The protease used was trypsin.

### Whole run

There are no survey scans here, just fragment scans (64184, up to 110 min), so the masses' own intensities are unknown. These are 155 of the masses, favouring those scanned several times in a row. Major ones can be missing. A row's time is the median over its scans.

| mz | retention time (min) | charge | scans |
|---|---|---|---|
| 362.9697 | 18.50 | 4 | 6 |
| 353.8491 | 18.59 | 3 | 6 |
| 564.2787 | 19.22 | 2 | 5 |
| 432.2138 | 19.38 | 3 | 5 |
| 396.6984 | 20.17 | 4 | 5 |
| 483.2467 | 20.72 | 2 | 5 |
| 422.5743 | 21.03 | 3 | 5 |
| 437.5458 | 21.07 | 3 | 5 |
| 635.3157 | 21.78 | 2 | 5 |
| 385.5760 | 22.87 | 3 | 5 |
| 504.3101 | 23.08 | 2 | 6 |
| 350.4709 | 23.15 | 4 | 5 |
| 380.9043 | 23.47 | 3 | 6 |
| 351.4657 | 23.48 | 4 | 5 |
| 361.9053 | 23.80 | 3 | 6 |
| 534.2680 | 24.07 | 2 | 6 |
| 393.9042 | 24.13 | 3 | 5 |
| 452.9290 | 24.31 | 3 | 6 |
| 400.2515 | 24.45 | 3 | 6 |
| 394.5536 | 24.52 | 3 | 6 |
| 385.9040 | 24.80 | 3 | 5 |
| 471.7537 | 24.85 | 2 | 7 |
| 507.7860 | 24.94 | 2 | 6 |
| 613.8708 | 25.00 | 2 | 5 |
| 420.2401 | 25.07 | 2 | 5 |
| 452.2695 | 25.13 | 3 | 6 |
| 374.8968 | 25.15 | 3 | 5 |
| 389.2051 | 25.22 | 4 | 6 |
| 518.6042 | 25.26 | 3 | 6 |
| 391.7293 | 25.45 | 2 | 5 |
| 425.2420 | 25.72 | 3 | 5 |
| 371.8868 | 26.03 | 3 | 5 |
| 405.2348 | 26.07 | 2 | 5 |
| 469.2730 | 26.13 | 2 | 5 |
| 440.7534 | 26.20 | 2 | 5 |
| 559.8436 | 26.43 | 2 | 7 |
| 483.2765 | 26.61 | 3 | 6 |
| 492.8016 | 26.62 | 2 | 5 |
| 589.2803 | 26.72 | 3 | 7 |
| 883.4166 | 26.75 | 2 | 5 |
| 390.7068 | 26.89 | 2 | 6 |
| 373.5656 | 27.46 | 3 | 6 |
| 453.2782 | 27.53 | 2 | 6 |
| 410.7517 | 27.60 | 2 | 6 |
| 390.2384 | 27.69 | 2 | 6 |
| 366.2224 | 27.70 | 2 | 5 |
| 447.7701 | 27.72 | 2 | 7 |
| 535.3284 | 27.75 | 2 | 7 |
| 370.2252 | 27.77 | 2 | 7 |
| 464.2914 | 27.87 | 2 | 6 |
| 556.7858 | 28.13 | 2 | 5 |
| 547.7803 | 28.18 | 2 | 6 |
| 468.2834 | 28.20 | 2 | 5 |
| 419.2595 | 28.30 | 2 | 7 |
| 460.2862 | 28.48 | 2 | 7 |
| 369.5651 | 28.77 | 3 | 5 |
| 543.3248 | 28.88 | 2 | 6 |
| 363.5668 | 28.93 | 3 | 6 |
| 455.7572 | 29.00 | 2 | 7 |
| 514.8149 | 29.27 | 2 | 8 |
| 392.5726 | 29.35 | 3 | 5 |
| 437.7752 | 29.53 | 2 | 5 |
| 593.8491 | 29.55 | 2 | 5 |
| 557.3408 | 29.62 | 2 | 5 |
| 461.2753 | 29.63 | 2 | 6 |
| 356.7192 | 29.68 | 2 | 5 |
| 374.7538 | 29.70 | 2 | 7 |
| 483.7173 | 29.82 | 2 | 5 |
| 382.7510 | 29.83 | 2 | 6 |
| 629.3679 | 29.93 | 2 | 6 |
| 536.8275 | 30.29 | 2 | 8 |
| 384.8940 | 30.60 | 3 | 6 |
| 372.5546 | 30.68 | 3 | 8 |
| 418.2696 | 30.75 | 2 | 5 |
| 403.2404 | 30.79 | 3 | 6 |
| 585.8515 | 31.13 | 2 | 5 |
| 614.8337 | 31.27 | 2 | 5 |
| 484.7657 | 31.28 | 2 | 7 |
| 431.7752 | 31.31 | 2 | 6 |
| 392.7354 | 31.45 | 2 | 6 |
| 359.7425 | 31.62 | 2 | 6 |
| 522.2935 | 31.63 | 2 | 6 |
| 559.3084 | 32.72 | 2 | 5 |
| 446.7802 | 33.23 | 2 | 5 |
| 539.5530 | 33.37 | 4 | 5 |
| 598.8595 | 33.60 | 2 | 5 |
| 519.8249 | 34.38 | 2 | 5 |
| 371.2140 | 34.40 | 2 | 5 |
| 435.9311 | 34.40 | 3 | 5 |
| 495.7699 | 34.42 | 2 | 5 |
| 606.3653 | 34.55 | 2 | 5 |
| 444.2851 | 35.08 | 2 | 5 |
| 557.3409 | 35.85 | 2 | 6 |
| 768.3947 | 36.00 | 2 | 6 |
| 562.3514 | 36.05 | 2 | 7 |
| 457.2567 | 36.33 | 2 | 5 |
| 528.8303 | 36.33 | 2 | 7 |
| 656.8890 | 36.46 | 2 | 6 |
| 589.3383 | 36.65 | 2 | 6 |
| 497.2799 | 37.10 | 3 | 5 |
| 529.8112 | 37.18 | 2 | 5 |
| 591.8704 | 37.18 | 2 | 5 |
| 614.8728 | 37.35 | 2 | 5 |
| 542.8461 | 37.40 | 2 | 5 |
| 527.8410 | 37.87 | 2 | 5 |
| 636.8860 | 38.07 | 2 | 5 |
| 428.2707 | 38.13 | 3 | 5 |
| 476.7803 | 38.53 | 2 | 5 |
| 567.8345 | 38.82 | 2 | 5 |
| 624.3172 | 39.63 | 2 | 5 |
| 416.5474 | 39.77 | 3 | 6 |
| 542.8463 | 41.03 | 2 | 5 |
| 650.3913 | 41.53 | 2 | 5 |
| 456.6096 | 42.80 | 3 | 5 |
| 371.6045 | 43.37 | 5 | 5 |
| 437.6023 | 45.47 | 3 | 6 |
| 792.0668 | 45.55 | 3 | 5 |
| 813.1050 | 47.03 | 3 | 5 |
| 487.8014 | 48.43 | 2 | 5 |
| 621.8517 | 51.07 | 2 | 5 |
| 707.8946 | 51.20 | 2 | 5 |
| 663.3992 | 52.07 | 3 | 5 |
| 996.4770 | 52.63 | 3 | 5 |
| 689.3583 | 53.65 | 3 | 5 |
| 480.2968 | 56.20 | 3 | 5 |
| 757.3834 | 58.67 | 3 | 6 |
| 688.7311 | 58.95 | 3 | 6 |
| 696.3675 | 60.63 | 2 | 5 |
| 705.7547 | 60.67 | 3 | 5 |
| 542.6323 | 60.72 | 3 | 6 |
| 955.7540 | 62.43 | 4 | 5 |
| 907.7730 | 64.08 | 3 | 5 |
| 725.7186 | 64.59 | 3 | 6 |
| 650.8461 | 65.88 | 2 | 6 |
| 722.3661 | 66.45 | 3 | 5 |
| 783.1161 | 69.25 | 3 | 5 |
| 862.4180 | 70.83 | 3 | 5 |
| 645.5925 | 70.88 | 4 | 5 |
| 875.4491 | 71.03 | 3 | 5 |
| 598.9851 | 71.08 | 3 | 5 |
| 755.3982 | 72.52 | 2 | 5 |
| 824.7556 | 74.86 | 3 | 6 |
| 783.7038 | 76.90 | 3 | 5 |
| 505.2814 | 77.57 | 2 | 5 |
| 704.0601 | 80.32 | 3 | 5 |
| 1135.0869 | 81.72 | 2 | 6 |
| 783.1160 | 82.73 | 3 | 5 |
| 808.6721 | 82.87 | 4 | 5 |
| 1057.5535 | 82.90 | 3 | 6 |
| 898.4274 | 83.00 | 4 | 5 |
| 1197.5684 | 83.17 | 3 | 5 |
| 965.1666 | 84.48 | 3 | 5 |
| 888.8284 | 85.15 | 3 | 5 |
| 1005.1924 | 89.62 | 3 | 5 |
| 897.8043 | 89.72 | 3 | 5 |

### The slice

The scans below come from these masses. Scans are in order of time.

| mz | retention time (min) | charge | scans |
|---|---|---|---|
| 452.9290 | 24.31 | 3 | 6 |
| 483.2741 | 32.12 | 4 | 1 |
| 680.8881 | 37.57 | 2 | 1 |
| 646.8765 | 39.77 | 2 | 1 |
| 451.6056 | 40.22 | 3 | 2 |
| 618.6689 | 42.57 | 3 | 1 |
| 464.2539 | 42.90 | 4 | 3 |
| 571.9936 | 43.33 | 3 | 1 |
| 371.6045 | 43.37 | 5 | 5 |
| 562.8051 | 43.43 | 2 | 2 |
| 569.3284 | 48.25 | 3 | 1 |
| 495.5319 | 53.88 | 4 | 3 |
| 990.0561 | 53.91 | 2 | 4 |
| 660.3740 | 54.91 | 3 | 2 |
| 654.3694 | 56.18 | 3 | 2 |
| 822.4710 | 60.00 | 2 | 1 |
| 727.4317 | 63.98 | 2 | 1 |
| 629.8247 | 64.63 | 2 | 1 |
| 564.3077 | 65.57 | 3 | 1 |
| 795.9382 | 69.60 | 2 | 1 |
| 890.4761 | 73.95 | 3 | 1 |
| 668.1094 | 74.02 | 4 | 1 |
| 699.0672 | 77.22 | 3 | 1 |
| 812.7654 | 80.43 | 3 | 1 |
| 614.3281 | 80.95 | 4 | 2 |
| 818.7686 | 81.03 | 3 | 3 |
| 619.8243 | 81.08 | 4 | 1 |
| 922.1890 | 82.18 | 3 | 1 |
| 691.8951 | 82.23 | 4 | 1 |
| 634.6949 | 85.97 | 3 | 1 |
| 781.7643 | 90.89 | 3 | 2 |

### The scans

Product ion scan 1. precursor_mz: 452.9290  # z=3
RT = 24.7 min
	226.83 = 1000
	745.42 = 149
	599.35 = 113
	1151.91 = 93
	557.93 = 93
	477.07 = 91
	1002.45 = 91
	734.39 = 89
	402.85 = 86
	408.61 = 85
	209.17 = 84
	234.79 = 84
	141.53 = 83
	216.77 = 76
Interpretation: unknown

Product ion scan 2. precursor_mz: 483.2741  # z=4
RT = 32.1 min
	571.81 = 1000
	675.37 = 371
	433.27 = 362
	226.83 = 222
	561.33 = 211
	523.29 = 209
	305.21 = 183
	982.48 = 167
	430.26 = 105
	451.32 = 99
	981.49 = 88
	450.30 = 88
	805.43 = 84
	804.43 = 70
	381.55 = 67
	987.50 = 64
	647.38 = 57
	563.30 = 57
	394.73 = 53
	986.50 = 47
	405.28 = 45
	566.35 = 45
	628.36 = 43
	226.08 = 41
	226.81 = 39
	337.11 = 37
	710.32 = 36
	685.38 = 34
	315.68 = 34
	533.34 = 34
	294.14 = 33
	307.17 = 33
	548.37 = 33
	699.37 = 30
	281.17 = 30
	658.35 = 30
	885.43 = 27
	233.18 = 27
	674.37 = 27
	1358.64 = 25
Interpretation: (tmtpro)-QQNLPGEHRDK(tmtpro)
Match confidence: very strong, 99%
Not ruled out: n/a
Peaks accounted for: 305.21 is intact tag | 381.55 is y7^3 | 405.28 is a1 | 430.26 is y4^2 | 433.27 is b1 | 451.32 is y1 | 523.29 is y6^2 | 533.34 is a2 | 561.33 is b2 | 563.30 is y7-17^2 | 566.35 is y2 | 571.81 is y7^2 | 628.36 is y8^2 | 647.38 is a3 | 658.35 is b3-17 | 675.37 is b3 | 685.38 is y9^2

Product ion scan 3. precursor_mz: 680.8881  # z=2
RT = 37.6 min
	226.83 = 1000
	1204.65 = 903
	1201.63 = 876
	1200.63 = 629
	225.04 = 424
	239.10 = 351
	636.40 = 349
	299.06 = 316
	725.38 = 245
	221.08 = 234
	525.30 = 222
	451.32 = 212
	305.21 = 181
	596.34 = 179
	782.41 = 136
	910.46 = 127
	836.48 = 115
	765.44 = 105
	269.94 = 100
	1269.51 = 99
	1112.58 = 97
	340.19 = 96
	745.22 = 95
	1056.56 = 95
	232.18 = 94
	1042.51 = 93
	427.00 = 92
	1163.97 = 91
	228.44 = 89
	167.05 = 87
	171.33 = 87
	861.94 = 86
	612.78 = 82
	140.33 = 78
Interpretation: (tmtpro)-GYAEGQK(tmtpro)
Match confidence: very strong, 99%
Not ruled out: n/a
Peaks accounted for: 305.21 is intact tag | 451.32 is y1 | 525.30 is b2 | 596.34 is b3 | 636.40 is y3 | 725.38 is b4 | 765.44 is y4 | 782.41 is b5 | 836.48 is y5 | 910.46 is b6

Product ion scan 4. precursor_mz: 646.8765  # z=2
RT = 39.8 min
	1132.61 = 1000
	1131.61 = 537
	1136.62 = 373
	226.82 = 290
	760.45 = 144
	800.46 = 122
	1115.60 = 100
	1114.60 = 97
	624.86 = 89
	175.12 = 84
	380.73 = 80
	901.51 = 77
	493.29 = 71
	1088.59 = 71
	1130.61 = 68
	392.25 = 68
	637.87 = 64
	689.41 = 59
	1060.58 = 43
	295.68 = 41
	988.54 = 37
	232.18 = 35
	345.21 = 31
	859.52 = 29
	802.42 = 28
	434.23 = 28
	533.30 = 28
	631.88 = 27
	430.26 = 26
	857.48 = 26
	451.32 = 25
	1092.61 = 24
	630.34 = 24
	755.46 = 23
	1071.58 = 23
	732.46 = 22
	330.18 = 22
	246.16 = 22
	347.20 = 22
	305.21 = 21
Interpretation: (tmtpro)-STPVAVSTAR
Match confidence: very strong, 99%
Not ruled out: n/a
Peaks accounted for: 175.12 is y1 | 246.16 is y2 | 305.21 is intact tag | 330.18 is y3-17 | 347.20 is y3 | 392.25 is b1 | 434.23 is y4 | 493.29 is b2 | 533.30 is y5 | 637.87 is p-18^2 | 689.41 is b4 | 732.46 is a5 | 760.45 is b5 | 800.46 is y8 | 859.52 is b6 | 901.51 is y9

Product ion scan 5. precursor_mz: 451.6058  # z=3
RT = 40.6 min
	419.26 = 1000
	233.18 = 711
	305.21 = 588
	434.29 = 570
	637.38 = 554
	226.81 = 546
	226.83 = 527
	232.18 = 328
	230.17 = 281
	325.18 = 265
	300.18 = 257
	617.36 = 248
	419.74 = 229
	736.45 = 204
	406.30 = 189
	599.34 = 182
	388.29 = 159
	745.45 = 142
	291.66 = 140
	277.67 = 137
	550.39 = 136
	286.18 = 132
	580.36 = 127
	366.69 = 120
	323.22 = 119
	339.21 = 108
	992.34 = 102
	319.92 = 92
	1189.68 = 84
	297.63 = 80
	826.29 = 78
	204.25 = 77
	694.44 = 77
Interpretation: (tmtpro)-NPTVGEK(tmtpro)
Match confidence: strong, 95%
Not ruled out: n/a
Peaks accounted for: 305.21 is intact tag | 419.26 is b1 | 434.29 is y1-17 | 580.36 is y2 | 599.34 is b3-18 | 617.36 is b3 | 637.38 is y3 | 736.45 is y4

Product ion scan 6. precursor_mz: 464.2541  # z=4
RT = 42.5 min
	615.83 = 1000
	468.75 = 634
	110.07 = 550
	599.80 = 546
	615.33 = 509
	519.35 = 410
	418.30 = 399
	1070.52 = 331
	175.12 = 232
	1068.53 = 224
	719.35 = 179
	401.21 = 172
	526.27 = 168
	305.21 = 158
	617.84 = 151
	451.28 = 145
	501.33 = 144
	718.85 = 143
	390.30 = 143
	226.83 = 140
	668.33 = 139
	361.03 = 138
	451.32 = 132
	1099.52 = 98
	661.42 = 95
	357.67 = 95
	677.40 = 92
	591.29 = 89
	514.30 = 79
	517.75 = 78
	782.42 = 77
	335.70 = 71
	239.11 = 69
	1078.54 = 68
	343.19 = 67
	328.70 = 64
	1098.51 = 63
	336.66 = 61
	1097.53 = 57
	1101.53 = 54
Interpretation: (tmtpro)-ITHFDHERIPER
Match confidence: very strong, 99%
Not ruled out: n/a
Peaks accounted for: 110.07 is immonium H | 175.12 is y1 | 239.11 is TH internal | 305.21 is intact tag | 328.70 is b3^2 | 335.70 is y5^2 | 390.30 is a1 | 401.21 is y3 | 418.30 is b1 | 468.75 is y7^2 | 501.33 is b2-18 | 514.30 is y4 | 517.75 is y8-17^2 | 519.35 is b2 | 526.27 is y8^2 | 591.29 is y9-17^2 | 599.80 is y9^2 | 668.33 is y10^2 | 718.85 is y11^2 | 719.35 is y11^2 13C | 782.42 is y6-17

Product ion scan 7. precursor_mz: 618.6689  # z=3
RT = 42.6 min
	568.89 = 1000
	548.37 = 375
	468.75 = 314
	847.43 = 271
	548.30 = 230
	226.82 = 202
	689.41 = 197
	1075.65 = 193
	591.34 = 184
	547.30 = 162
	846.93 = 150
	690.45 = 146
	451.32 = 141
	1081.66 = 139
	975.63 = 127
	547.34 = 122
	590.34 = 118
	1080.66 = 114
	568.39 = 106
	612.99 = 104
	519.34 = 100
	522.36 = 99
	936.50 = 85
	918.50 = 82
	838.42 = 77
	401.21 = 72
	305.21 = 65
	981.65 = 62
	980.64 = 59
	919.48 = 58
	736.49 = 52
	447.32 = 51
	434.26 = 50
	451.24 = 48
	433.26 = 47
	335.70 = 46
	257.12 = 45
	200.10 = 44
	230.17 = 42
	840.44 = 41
The same neutral mass as scan 6, at another charge and at about the same time. Shared peaks include that scan's b2, y3, y5^2 and y7^2.
Interpretation: (tmtpro)-ITHFDHERIPER
Match confidence: strong, 90%
Not ruled out: n/a
Peaks accounted for: 305.21 is intact tag | 335.70 is y5^2 | 401.21 is y3 | 468.75 is y7^2 | 519.34 is b2 | 612.99 is p-17^3 | 840.44 is b11^2 | 918.50 is b5 | 919.48 is y7-17 | 936.50 is y7

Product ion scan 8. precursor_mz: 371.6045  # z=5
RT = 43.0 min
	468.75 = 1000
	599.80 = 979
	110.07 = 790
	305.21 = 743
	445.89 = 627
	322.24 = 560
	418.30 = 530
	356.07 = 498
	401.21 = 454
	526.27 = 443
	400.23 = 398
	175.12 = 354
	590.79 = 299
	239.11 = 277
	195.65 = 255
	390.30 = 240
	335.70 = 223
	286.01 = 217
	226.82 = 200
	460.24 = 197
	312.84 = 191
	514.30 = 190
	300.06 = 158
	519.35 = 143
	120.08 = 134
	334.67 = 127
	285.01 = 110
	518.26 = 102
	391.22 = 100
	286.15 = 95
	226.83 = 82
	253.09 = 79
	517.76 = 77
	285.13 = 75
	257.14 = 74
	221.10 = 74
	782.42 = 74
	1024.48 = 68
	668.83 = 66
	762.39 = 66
The same neutral mass as scan 6, in a different charge state and at about the same time. The peaks in common include that scan's b2, y1, y3, y4, y5^2, y7^2, y8^2 and y9^2.
Interpretation: (tmtpro)-ITHFDHERIPER
Match confidence: very strong, 99%
Not ruled out: n/a
Peaks accounted for: 110.07 is immonium H | 120.08 is immonium F | 175.12 is y1 | 221.10 is TH-18 internal | 239.11 is TH internal | 253.09 is DH internal | 257.14 is HF-28 internal | 285.13 is HF internal | 286.15 is y2-18 | 305.21 is intact tag | 312.84 is y7^3 | 335.70 is y5^2 | 390.30 is a1 | 391.22 is y6-18^2 | 400.23 is y6^2 | 401.21 is y3 | 418.30 is b1 | 445.89 is y10^3 | 460.24 is y7-17^2 | 468.75 is y7^2 | 514.30 is y4 | 517.76 is y8-17^2 | 519.35 is b2 | 526.27 is y8^2 | 590.79 is y9-18^2 | 599.80 is y9^2 | 782.42 is y6-17

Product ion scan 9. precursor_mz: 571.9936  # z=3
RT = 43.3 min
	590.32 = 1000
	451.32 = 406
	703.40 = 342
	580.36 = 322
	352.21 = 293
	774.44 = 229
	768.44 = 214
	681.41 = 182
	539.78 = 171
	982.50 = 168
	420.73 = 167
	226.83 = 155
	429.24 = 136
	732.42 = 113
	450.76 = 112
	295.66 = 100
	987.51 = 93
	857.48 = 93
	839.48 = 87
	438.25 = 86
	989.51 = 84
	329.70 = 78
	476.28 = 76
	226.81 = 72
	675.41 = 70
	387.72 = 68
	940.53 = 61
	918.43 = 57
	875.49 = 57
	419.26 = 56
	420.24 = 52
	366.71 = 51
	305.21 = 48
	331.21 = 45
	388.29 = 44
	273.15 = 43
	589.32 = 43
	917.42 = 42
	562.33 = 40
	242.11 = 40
Interpretation: (tmtpro)-NGNLATASTEK(tmtpro)
Match confidence: very strong, 99%
Not ruled out: n/a
Peaks accounted for: 305.21 is intact tag | 419.26 is b1 | 451.32 is y1 | 476.28 is b2 | 562.33 is a3 | 580.36 is y2 | 590.32 is b3 | 675.41 is a4 | 681.41 is y3 | 703.40 is b4 | 768.44 is y4 | 774.44 is b5 | 839.48 is y5 | 857.48 is b6-18 | 875.49 is b6 | 940.53 is y6

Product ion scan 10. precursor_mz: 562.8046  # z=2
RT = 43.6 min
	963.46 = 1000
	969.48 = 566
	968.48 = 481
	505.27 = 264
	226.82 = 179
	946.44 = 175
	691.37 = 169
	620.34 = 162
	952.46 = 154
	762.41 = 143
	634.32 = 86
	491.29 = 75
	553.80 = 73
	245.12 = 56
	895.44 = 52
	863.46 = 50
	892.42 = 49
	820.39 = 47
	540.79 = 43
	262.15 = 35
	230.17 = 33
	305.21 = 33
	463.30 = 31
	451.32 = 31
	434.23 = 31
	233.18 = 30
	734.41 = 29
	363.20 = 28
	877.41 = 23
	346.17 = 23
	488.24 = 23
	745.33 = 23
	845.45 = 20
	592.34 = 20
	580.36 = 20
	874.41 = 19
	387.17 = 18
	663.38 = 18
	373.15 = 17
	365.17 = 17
Interpretation: (tmtpro)-WEAATSR
Match confidence: very strong, 99%
Not ruled out: n/a
Peaks accounted for: 245.12 is y2-17 | 262.15 is y2 | 305.21 is intact tag | 346.17 is y3-17 | 363.20 is y3 | 434.23 is y4 | 463.30 is a1 | 488.24 is y5-17 | 491.29 is b1 | 505.27 is y5 | 553.80 is p-18^2 | 592.34 is a2 | 620.34 is b2 | 634.32 is y6 | 663.38 is a3 | 691.37 is b3 | 734.41 is a4 | 762.41 is b4 | 845.45 is b5-18 | 863.46 is b5

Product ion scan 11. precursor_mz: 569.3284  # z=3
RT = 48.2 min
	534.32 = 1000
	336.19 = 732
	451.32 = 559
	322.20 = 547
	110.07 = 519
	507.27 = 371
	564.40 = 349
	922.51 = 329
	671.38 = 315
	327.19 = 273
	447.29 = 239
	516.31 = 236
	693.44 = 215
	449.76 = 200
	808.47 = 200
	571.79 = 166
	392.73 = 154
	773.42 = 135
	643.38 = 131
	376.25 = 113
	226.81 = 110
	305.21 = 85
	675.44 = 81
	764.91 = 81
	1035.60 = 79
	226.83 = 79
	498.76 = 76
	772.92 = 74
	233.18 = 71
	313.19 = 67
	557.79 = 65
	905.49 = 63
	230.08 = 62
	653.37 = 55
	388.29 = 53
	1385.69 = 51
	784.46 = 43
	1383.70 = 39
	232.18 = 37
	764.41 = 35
Interpretation: (tmtpro)-AASHLNDELK(tmtpro)
Match confidence: very strong, 99%
Not ruled out: n/a
Peaks accounted for: 110.07 is immonium H | 230.08 is ND internal | 305.21 is intact tag | 327.19 is b4-18^2 | 336.19 is b4^2 | 376.25 is b1 | 392.73 is b5^2 | 447.29 is b2 | 449.76 is b6^2 | 451.32 is y1 | 498.76 is b7-17^2 | 507.27 is b7^2 | 516.31 is b3-18 | 534.32 is b3 | 564.40 is y2 | 571.79 is b8^2 | 643.38 is a4 | 653.37 is b4-18 | 671.38 is b4 | 675.44 is y3-18 | 693.44 is y3 | 784.46 is b5 | 808.47 is y4 | 905.49 is y5-17 | 922.51 is y5 | 1035.60 is y6

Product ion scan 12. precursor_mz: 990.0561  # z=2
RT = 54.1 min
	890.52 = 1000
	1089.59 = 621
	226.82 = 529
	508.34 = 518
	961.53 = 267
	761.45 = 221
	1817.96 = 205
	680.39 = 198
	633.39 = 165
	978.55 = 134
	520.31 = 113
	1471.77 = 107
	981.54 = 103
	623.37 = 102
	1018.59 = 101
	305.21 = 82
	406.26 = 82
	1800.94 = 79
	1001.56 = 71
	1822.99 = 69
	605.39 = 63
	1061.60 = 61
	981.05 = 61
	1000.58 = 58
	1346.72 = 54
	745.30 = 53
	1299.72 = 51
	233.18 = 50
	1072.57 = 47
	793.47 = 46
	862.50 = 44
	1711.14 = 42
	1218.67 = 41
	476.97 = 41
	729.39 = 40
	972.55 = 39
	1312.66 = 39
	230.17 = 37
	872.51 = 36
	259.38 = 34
Interpretation: (tmtpro)-TNLQEAQPLGN(deam)GK(tmtpro)
Match confidence: very strong, 99%
Not ruled out: n/a
Peaks accounted for: 305.21 is intact tag | 406.26 is b1 | 508.34 is y2 | 520.31 is b2 | 605.39 is a3 | 623.37 is y3 | 633.39 is b3 | 680.39 is y4 | 761.45 is b4 | 793.47 is y5 | 890.52 is y6 | 961.53 is b6 | 981.05 is p-18^2 | 981.54 is p-17^2 | 1001.56 is y7-17 | 1018.59 is y7 | 1061.60 is a7 | 1072.57 is b7-17 | 1089.59 is b7 | 1218.67 is y9 | 1299.72 is b9 | 1346.72 is y10 | 1471.77 is b11

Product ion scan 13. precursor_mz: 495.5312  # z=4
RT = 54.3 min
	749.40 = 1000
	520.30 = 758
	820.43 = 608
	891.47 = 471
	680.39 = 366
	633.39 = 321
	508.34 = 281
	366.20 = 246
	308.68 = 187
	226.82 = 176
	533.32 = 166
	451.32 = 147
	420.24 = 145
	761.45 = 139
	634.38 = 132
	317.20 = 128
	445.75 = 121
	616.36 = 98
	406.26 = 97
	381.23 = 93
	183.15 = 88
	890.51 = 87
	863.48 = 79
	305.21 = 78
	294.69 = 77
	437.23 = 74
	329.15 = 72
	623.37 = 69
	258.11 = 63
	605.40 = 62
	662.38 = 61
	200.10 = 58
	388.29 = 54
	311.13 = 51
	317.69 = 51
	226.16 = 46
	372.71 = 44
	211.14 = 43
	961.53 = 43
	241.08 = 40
The same neutral mass as scan 12, at another charge and at about the same time. Recurring here: scan 12's b1, b2, b3, b4, b6, y2, y3 and y4.
Interpretation: (tmtpro)-TNLQEAQPLGN(deam)GK(tmtpro)
Match confidence: very strong, 99%
Not ruled out: n/a
Peaks accounted for: 226.16 is y1^2 | 305.21 is intact tag | 311.13 is QEA-18 internal | 329.15 is QEA internal | 406.26 is b1 | 451.32 is y1 | 508.34 is y2 | 520.30 is b2 | 605.40 is a3 | 616.36 is b3-17 | 623.37 is y3 | 633.39 is b3 | 662.38 is y4-18 | 680.39 is y4 | 761.45 is b4 | 961.53 is b6

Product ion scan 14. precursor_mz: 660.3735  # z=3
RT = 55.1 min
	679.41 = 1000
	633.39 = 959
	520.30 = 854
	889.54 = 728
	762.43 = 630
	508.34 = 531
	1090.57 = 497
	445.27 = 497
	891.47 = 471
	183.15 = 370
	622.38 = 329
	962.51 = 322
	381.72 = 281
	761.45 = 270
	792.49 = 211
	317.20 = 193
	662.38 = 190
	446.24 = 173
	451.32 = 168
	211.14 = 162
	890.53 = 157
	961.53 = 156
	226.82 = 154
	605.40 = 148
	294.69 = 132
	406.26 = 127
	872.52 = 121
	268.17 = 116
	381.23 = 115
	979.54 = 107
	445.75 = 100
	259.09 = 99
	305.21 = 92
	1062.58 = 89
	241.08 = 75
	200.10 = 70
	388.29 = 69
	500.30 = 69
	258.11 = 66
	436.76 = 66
Same neutral mass as scan 12, in a different charge state. A modification may sit on another residue here, which would move the fragments between the two sites. The peaks in common include that scan's b1, b2, b3 and y2.
Interpretation: (tmtpro)-TNLQ(deam)EAQPLGNGK(tmtpro)
Match confidence: very strong, 98%
Not ruled out: n/a
Peaks accounted for: 183.15 is PL-28 internal | 200.10 is AQ internal | 211.14 is PL internal | 241.08 is Q(deam)E-18 internal | 259.09 is Q(deam)E internal | 268.17 is PLG internal | 305.21 is intact tag | 406.26 is b1 | 436.76 is y6-17^2 | 445.27 is y6^2 | 451.32 is y1 | 508.34 is y2 | 520.30 is b2 | 605.40 is a3 | 622.38 is y3 | 633.39 is b3 | 662.38 is y4-17 | 679.41 is y4 | 762.43 is b4 | 792.49 is y5 | 872.52 is y6-17 | 889.54 is y6 | 891.47 is b5 | 962.51 is b6 | 1062.58 is a7 | 1090.57 is b7

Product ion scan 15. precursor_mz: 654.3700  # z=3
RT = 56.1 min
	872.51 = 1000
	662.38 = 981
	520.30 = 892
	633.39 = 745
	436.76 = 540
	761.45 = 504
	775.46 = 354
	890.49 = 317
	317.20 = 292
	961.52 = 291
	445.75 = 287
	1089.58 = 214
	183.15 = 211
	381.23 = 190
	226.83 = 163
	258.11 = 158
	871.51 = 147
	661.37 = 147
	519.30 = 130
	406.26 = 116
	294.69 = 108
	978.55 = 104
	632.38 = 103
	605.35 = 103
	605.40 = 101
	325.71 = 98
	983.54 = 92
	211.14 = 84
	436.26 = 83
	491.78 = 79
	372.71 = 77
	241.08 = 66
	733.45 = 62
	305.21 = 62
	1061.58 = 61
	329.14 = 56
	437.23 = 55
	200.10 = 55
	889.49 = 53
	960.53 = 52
Relative to scan 13, the neutral mass is about 18.01 Da lighter. Recurring here: scan 13's b1, b2, b3, b4 and b6. Shifted by that mass: scan 13's y3 to 605.35, y4 to 662.38.
Interpretation: (tmtpro)-TNLQEAQPLGN(-nh3)GK(tmtpro)
Match confidence: moderate, 70%
Not ruled out: n/a
Peaks accounted for: 183.15 is PL-28 internal | 200.10 is AQ internal | 211.14 is PL internal | 258.11 is QE internal | 305.21 is intact tag | 329.14 is QEA internal | 406.26 is b1 | 436.76 is y6^2 | 520.30 is b2 | 605.35 is y3 | 605.40 is a3 | 633.39 is b3 | 662.38 is y4 | 733.45 is a4 | 761.45 is b4 | 775.46 is y5 | 872.51 is y6 | 890.49 is b5 | 961.52 is b6 | 983.54 is y7-17 | 1061.58 is a7 | 1089.58 is b7

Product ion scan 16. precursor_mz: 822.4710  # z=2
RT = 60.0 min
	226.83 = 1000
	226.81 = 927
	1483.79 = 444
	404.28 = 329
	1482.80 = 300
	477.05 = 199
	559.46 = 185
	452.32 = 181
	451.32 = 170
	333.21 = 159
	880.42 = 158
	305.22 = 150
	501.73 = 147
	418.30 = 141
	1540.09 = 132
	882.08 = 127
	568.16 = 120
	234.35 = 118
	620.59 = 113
Interpretation: unassigned

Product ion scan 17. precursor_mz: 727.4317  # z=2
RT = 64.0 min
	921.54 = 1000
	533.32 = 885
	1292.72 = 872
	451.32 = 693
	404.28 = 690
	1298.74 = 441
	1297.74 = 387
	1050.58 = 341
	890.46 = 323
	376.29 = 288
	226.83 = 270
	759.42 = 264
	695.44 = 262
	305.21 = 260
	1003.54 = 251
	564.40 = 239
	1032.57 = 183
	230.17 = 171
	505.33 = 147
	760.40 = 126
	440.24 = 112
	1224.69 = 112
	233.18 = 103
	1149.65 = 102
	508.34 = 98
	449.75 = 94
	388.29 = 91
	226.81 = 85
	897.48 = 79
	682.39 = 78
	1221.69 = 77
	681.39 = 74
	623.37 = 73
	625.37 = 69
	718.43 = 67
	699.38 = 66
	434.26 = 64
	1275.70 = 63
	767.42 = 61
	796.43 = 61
Interpretation: (tmtpro)-VEPEMLK(tmtpro)
Match confidence: strong, 95%
Not ruled out: n/a
Peaks accounted for: 305.21 is intact tag | 376.29 is a1 | 404.28 is b1 | 451.32 is y1 | 505.33 is a2 | 533.32 is b2 | 564.40 is y2 | 695.44 is y3 | 718.43 is p-18^2 | 759.42 is b4 | 890.46 is b5 | 921.54 is y5 | 1003.54 is b6 | 1032.57 is y6-18 | 1050.58 is y6

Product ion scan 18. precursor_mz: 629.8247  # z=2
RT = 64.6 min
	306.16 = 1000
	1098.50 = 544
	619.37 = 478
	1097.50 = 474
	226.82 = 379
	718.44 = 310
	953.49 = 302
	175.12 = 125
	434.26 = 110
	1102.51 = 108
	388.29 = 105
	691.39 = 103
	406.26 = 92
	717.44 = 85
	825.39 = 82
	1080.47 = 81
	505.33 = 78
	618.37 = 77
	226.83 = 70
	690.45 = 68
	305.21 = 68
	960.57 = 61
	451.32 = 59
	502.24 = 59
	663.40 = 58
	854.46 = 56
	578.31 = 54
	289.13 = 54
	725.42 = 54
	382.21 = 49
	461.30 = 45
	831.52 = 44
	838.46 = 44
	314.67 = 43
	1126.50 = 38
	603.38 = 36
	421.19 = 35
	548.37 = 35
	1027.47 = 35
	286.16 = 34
Interpretation: (tmtpro)-ESGLFDMR
Match confidence: very strong, 99%
Not ruled out: n/a
Peaks accounted for: 175.12 is y1 | 289.13 is y2-17 | 305.21 is intact tag | 306.16 is y2 | 406.26 is a1 | 421.19 is y3 | 434.26 is b1 | 578.31 is b3 | 663.40 is a4 | 691.39 is b4 | 825.39 is y7 | 838.46 is b5 | 953.49 is b6
Looks chimeric with: (tmtpro)-TVNVIEYK(tmtpro)EEG (3+), giving 505.33 is b2 | 619.37 is b3 | 718.44 is b4 | 831.52 is b5 | 960.57 is b6

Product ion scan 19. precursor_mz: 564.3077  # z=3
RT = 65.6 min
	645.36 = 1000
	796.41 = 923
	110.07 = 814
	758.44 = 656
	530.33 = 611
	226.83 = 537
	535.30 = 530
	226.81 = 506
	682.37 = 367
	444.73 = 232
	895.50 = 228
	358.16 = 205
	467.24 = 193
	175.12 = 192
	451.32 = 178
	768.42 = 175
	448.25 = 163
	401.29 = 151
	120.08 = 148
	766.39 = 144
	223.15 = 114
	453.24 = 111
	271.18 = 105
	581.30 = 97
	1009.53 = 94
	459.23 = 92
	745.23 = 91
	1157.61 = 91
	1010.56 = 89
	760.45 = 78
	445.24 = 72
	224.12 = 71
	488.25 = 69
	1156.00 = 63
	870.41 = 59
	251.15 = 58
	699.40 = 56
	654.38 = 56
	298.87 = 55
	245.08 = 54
Interpretation: (tmtpro)-TEFNHIDEIIR
Match confidence: very strong, 99%
Not ruled out: n/a
Peaks accounted for: 110.07 is immonium H | 120.08 is immonium F | 175.12 is y1 | 223.15 is HI-28 internal | 245.08 is DE internal | 251.15 is HI internal | 271.18 is y2-17 | 358.16 is IDE internal | 401.29 is y3 | 448.25 is y7^2 | 467.24 is b5^2 | 530.33 is y4 | 535.30 is b2 | 581.30 is b7^2 | 645.36 is y5 | 654.38 is a3 | 682.37 is b3 | 758.44 is y6 | 768.42 is a4 | 796.41 is b4 | 895.50 is y7 | 1009.53 is y8

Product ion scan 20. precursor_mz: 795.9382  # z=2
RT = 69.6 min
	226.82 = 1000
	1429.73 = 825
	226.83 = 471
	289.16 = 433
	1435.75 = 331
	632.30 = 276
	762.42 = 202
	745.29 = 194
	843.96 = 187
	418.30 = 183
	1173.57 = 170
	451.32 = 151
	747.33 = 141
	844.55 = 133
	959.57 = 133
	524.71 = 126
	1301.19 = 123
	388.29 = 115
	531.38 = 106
Interpretation: (tmtpro)-ILVVDDVEDNR
Match confidence: very strong, 99%
Not ruled out: n/a
Peaks accounted for: 289.16 is y2 | 418.30 is b1 | 531.38 is b2 | 632.30 is y5 | 747.33 is y6 | 844.55 is b5 | 959.57 is b6 | 1173.57 is y10

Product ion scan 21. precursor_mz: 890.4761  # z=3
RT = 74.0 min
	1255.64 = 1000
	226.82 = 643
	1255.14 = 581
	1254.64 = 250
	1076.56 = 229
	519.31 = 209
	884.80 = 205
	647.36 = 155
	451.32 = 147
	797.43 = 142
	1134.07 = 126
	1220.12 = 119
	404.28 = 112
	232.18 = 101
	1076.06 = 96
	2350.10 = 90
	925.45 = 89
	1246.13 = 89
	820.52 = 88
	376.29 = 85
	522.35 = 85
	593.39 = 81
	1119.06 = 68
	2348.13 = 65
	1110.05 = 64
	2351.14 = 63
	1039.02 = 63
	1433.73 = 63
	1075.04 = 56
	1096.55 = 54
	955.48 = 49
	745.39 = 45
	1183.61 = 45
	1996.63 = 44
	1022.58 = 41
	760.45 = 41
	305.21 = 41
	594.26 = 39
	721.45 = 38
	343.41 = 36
Interpretation: (tmtpro)-VDQLSNDVNAMRSDVQAAK(tmtpro)
Match confidence: very strong, 99%
Not ruled out: n/a
Peaks accounted for: 305.21 is intact tag | 376.29 is a1 | 404.28 is b1 | 451.32 is y1 | 519.31 is b2 | 522.35 is y2 | 593.39 is y3 | 647.36 is b3 | 721.45 is y4 | 760.45 is b4 | 797.43 is y12^2 | 820.52 is y5 | 884.80 is p-17^3 | 925.45 is b14^2 | 955.48 is y15^2 | 1022.58 is y7 | 1039.02 is b16^2 | 1076.06 is y17^2 | 1076.56 is b7 | 1110.05 is b18^2

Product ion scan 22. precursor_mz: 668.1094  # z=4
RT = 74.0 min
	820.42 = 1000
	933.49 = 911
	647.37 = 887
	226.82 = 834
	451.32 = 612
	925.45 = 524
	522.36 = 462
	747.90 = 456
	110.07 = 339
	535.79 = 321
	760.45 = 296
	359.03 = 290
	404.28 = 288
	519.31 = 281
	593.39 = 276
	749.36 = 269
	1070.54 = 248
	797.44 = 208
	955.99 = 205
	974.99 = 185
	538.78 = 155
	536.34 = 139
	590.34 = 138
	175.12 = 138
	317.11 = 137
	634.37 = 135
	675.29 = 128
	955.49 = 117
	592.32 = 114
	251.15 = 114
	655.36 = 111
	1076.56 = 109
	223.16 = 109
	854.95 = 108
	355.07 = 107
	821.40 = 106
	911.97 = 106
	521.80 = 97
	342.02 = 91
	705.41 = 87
The same neutral mass as scan 21, at another charge and at about the same time. Shared peaks include scan 21's b4, b7, b14^2, y1, y2, y3, y12^2 and y15^2.
Interpretation: (tmtpro)-VDQLSNDVNAMRSDVQAAK(tmtpro)
Match confidence: very strong, 99%
Not ruled out: n/a
Peaks accounted for: 317.11 is SND internal | 404.28 is b1 | 451.32 is y1 | 519.31 is b2 | 522.36 is y2 | 593.39 is y3 | 647.37 is b3 | 655.36 is y9^2 | 747.90 is y11^2 | 760.45 is b4 | 797.44 is y12^2 | 854.95 is y13^2 | 911.97 is y14^2 | 925.45 is b14^2 | 955.49 is y15^2 | 955.99 is y15^2 13C | 974.99 is b15^2 | 1076.56 is b7
Looks chimeric with: (tmtpro)-VTEADIHIASQLMDR (3+), giving 175.12 is y1 | 634.37 is b3 | 705.41 is b4 | 749.36 is y6 | 1070.54 is y9

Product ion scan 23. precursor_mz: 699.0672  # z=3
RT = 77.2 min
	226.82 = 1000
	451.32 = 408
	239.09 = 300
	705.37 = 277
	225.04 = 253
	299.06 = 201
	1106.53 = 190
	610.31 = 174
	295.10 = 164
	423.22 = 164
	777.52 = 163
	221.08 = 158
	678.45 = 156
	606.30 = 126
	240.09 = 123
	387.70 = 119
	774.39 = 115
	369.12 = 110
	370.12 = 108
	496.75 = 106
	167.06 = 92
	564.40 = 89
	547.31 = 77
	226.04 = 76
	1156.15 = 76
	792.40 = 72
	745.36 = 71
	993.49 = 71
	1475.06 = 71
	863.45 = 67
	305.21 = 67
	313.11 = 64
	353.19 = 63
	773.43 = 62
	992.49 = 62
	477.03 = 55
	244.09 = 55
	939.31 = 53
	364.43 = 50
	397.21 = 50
Interpretation: (tmtpro)-GDEVSAENIVVNLK(tmtpro)
Match confidence: very strong, 99%
Not ruled out: n/a
Peaks accounted for: 305.21 is intact tag | 451.32 is y1 | 564.40 is y2 | 606.30 is b3 | 678.45 is y3 | 705.37 is b4 | 774.39 is b5-18 | 777.52 is y4 | 792.40 is b5 | 863.45 is b6 | 1106.53 is b8

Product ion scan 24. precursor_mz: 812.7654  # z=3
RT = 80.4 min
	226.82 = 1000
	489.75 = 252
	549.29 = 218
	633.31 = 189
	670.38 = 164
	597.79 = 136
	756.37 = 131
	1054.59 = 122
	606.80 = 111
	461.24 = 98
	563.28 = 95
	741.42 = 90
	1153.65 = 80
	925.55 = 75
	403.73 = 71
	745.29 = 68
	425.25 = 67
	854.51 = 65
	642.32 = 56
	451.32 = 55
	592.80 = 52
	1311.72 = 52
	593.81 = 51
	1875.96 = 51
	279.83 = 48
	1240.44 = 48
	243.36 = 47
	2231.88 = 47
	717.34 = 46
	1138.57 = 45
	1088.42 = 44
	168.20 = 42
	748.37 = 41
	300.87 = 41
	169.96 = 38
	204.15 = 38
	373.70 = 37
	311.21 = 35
Interpretation: (tmtpro)-GPLD(-h2o)HDGFSAVEAIAPGVIER
Match confidence: moderate, 75%
Not ruled out: (tmtpro)-GPLDHD(-h2o)GFSAVEAIAPGVIER (very weak, 10%)
Peaks accounted for (first sequence): 403.73 is b5^2 | 461.24 is b6^2 | 489.75 is b7^2 | 563.28 is b8^2 | 597.79 is b9-18^2 | 606.80 is b9^2 | 633.31 is b10-18^2 | 642.32 is b10^2 | 670.38 is y6 | 741.42 is y7 | 756.37 is b12^2 | 854.51 is y8 | 925.55 is y9 | 1054.59 is y10 | 1153.65 is y11 | 1311.72 is y13

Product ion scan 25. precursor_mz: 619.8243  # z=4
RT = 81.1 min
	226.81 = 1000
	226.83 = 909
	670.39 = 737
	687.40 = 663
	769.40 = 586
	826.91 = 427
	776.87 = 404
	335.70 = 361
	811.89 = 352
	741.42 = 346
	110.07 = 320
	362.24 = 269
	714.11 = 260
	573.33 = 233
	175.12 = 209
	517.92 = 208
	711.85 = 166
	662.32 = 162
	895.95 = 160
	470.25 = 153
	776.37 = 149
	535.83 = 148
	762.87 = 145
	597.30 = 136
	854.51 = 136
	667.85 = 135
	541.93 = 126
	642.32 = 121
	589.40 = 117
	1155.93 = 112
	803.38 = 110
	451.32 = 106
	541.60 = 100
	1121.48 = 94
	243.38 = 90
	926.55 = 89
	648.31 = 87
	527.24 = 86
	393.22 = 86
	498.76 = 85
Interpretation: not identified

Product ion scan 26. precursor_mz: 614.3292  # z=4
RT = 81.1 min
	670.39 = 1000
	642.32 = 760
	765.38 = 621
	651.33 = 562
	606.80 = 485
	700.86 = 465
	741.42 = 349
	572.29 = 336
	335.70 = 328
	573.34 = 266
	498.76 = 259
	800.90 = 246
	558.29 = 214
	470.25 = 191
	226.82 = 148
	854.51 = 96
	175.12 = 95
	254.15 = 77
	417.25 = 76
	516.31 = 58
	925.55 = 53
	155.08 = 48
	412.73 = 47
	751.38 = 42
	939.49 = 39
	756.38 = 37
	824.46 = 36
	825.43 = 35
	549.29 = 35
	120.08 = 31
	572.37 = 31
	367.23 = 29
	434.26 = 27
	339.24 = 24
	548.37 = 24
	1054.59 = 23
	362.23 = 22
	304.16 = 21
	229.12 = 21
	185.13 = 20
Interpretation: (tmtpro)-GPLDHDGFSAVEAIAPGVIER
Match confidence: strong, 95%
Not ruled out: n/a
Peaks accounted for: 120.08 is immonium F | 155.08 is PG internal | 175.12 is y1 | 185.13 is AI internal | 229.12 is LD internal | 254.15 is PGV internal | 304.16 is y2 | 335.70 is y6^2 | 362.23 is b1 | 367.23 is PGVI internal | 412.73 is b5^2 | 417.25 is y3 | 470.25 is b6^2 | 498.76 is b7^2 | 516.31 is y4 | 572.29 is b8^2 | 572.37 is b3 | 573.34 is y5 | 606.80 is b9-18^2 | 642.32 is b10-18^2 | 651.33 is b10^2 | 670.39 is y6 | 700.86 is b11^2 | 741.42 is y7 | 756.38 is b12-18^2 | 765.38 is b12^2 | 800.90 is b13^2 | 824.46 is b5 | 854.51 is y8 | 925.55 is y9 | 939.49 is b6 | 1054.59 is y10

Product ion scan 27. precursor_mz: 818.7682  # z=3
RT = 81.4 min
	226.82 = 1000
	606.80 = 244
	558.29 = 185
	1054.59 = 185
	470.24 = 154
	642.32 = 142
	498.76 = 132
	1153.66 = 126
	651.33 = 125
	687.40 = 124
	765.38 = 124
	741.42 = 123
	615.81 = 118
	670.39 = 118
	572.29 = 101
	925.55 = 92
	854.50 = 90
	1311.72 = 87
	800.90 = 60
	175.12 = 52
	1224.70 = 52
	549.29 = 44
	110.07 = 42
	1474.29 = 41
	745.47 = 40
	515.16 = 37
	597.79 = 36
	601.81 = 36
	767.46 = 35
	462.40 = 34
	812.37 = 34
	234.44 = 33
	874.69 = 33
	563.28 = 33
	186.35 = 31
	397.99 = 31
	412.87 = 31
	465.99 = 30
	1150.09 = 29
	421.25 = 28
Interpretation: (tmtpro)-GPVEHDGFSAVEAIAPGVIER
Match confidence: strong, 85%
Not ruled out: n/a
Peaks accounted for: 110.07 is immonium H | 175.12 is y1 | 470.24 is b6^2 | 498.76 is b7^2 | 563.28 is b8-18^2 | 572.29 is b8^2 | 606.80 is b9-18^2 | 615.81 is b9^2 | 642.32 is b10-18^2 | 651.33 is b10^2 | 670.39 is y6 | 687.40 is b4 | 741.42 is y7 | 765.38 is b12^2 | 800.90 is b13^2 | 854.50 is y8 | 925.55 is y9 | 1054.59 is y10 | 1153.66 is y11 | 1224.70 is y12 | 1311.72 is y13

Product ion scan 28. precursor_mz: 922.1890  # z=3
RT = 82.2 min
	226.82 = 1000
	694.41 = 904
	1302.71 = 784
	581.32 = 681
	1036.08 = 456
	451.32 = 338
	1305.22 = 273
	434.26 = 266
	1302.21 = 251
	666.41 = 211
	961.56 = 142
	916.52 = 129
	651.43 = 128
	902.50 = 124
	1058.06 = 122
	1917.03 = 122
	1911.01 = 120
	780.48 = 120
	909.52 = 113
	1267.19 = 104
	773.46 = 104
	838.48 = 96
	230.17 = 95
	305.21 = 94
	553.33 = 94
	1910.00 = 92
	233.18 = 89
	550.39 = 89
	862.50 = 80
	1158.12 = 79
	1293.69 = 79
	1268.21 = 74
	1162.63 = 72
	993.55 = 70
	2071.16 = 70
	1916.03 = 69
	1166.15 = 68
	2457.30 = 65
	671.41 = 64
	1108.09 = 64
Interpretation: (tmtpro)-EFIPAVEEGFK(tmtpro)EQ(deam)TVK(tmtpro)
Match confidence: very strong, 99%
Not ruled out: n/a
Peaks accounted for: 305.21 is intact tag | 434.26 is b1 | 451.32 is y1 | 550.39 is y2 | 553.33 is a2 | 581.32 is b2 | 651.43 is y3 | 666.41 is a3 | 671.41 is y6^2 | 694.41 is b3 | 773.46 is y8^2 | 780.48 is y4 | 862.50 is b5 | 902.50 is y10^2 | 909.52 is y5 | 916.52 is p-17^3 | 961.56 is b6 | 1036.08 is y13^2 | 1108.09 is b14^2 | 1166.15 is y15^2 | 2071.16 is y13

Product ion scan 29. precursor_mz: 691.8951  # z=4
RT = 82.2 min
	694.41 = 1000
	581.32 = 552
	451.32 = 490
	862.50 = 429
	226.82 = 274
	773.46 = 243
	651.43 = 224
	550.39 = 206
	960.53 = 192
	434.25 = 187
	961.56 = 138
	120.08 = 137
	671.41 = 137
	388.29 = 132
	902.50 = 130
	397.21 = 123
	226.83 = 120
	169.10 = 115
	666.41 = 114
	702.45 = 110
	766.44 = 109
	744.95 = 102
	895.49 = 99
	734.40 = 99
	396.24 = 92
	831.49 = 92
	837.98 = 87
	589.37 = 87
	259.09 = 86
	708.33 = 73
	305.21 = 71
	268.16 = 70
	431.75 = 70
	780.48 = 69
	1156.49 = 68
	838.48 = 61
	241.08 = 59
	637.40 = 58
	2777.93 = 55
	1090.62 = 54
The same neutral mass as scan 28, at another charge and at about the same time. The peaks in common include scan 28's b6, y1, y2, y3, y4, y6^2, y8^2 and y10^2.
Interpretation: (tmtpro)-EFIPAVEEGFK(tmtpro)EQ(deam)TVK(tmtpro)
Match confidence: very strong, 99%
Not ruled out: n/a
Peaks accounted for: 120.08 is immonium F | 169.10 is PA internal | 241.08 is EE-18 internal | 259.09 is EE internal | 268.16 is PAV internal | 305.21 is intact tag | 397.21 is PAVE internal | 434.25 is b1 | 451.32 is y1 | 550.39 is y2 | 581.32 is b2 | 637.40 is GFK(tmtpro) internal | 651.43 is y3 | 666.41 is a3 | 671.41 is y6^2 | 694.41 is b3 | 744.95 is y7^2 | 773.46 is y8^2 | 780.48 is y4 | 837.98 is y9^2 | 862.50 is b5 | 902.50 is y10^2 | 961.56 is b6

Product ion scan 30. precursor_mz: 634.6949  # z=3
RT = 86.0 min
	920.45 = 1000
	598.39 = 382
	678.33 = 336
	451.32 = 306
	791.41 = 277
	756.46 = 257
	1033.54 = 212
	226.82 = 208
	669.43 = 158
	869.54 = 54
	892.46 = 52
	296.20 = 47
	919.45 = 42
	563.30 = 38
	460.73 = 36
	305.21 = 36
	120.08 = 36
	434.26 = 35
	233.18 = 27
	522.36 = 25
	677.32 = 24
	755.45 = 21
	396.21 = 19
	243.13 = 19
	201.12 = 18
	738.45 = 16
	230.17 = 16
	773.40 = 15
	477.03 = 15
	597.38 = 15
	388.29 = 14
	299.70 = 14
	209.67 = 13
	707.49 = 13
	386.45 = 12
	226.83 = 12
Interpretation: (tmtpro)-EEDLEIISAFK(tmtpro)
Match confidence: very strong, 99%
Not ruled out: n/a
Peaks accounted for: 120.08 is immonium F | 201.12 is IS internal | 243.13 is LE internal | 299.70 is y2^2 | 305.21 is intact tag | 434.26 is b1 | 451.32 is y1 | 563.30 is b2 | 598.39 is y2 | 669.43 is y3 | 678.33 is b3 | 738.45 is y4-18 | 756.46 is y4 | 773.40 is b4-18 | 791.41 is b4 | 869.54 is y5 | 892.46 is a5 | 920.45 is b5 | 1033.54 is b6

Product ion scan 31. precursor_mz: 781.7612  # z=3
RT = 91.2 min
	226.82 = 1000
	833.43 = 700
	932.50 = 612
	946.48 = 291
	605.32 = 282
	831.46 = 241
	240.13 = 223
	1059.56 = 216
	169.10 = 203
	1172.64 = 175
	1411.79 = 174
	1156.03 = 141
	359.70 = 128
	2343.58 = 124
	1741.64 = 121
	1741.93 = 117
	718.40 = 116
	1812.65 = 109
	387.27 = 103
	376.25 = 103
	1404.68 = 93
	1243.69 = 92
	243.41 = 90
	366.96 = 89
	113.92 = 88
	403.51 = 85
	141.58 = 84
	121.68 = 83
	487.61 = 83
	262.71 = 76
Interpretation: (tmtpro)-ANDIDVPAALIDSEIDVLR
Match confidence: very strong, 99%
Not ruled out: n/a
Peaks accounted for: 169.10 is PA internal | 240.13 is PAA internal | 376.25 is b1 | 387.27 is y3 | 605.32 is b3 | 718.40 is b4 | 831.46 is y7 | 833.43 is b5 | 932.50 is b6 | 946.48 is y8 | 1059.56 is y9 | 1172.64 is y10 | 1243.69 is y11 | 1411.79 is y13

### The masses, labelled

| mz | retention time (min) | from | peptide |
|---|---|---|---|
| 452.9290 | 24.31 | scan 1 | unassigned |
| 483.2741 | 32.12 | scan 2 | (tmtpro)-QQNLPGEHRDK(tmtpro) |
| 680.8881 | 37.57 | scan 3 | (tmtpro)-GYAEGQK(tmtpro) |
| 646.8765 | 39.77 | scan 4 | (tmtpro)-STPVAVSTAR |
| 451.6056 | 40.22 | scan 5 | (tmtpro)-NPTVGEK(tmtpro) |
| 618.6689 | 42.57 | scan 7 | (tmtpro)-ITHFDHERIPER |
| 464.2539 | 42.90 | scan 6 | (tmtpro)-ITHFDHERIPER |
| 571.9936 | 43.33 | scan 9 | (tmtpro)-NGNLATASTEK(tmtpro) |
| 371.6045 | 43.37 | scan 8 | (tmtpro)-ITHFDHERIPER |
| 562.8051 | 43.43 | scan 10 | (tmtpro)-WEAATSR |
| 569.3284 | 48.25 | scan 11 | (tmtpro)-AASHLNDELK(tmtpro) |
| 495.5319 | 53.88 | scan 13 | (tmtpro)-TNLQEAQPLGN(deam)GK(tmtpro) |
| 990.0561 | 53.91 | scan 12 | (tmtpro)-TNLQEAQPLGN(deam)GK(tmtpro) |
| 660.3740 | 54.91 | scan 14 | (tmtpro)-TNLQ(deam)EAQPLGNGK(tmtpro) |
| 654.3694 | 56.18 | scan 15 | (tmtpro)-TNLQEAQPLGN(-nh3)GK(tmtpro) (uncertain) |
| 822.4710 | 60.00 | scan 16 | unassigned |
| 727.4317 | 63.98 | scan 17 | (tmtpro)-VEPEMLK(tmtpro) |
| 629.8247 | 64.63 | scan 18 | (tmtpro)-ESGLFDMR |
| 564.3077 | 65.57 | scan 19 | (tmtpro)-TEFNHIDEIIR |
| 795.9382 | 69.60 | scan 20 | (tmtpro)-ILVVDDVEDNR |
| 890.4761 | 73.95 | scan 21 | (tmtpro)-VDQLSNDVNAMRSDVQAAK(tmtpro) |
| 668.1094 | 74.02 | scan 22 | (tmtpro)-VDQLSNDVNAMRSDVQAAK(tmtpro) |
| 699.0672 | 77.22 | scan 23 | (tmtpro)-GDEVSAENIVVNLK(tmtpro) |
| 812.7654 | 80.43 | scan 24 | (tmtpro)-GPLD(-h2o)HDGFSAVEAIAPGVIER (site uncertain) |
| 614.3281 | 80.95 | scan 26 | (tmtpro)-GPLDHDGFSAVEAIAPGVIER |
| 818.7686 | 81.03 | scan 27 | (tmtpro)-GPVEHDGFSAVEAIAPGVIER |
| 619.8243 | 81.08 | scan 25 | unassigned |
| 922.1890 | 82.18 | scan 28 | (tmtpro)-EFIPAVEEGFK(tmtpro)EQ(deam)TVK(tmtpro) |
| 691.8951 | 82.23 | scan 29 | (tmtpro)-EFIPAVEEGFK(tmtpro)EQ(deam)TVK(tmtpro) |
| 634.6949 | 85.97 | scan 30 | (tmtpro)-EEDLEIISAFK(tmtpro) |
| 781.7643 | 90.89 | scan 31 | (tmtpro)-ANDIDVPAALIDSEIDVLR |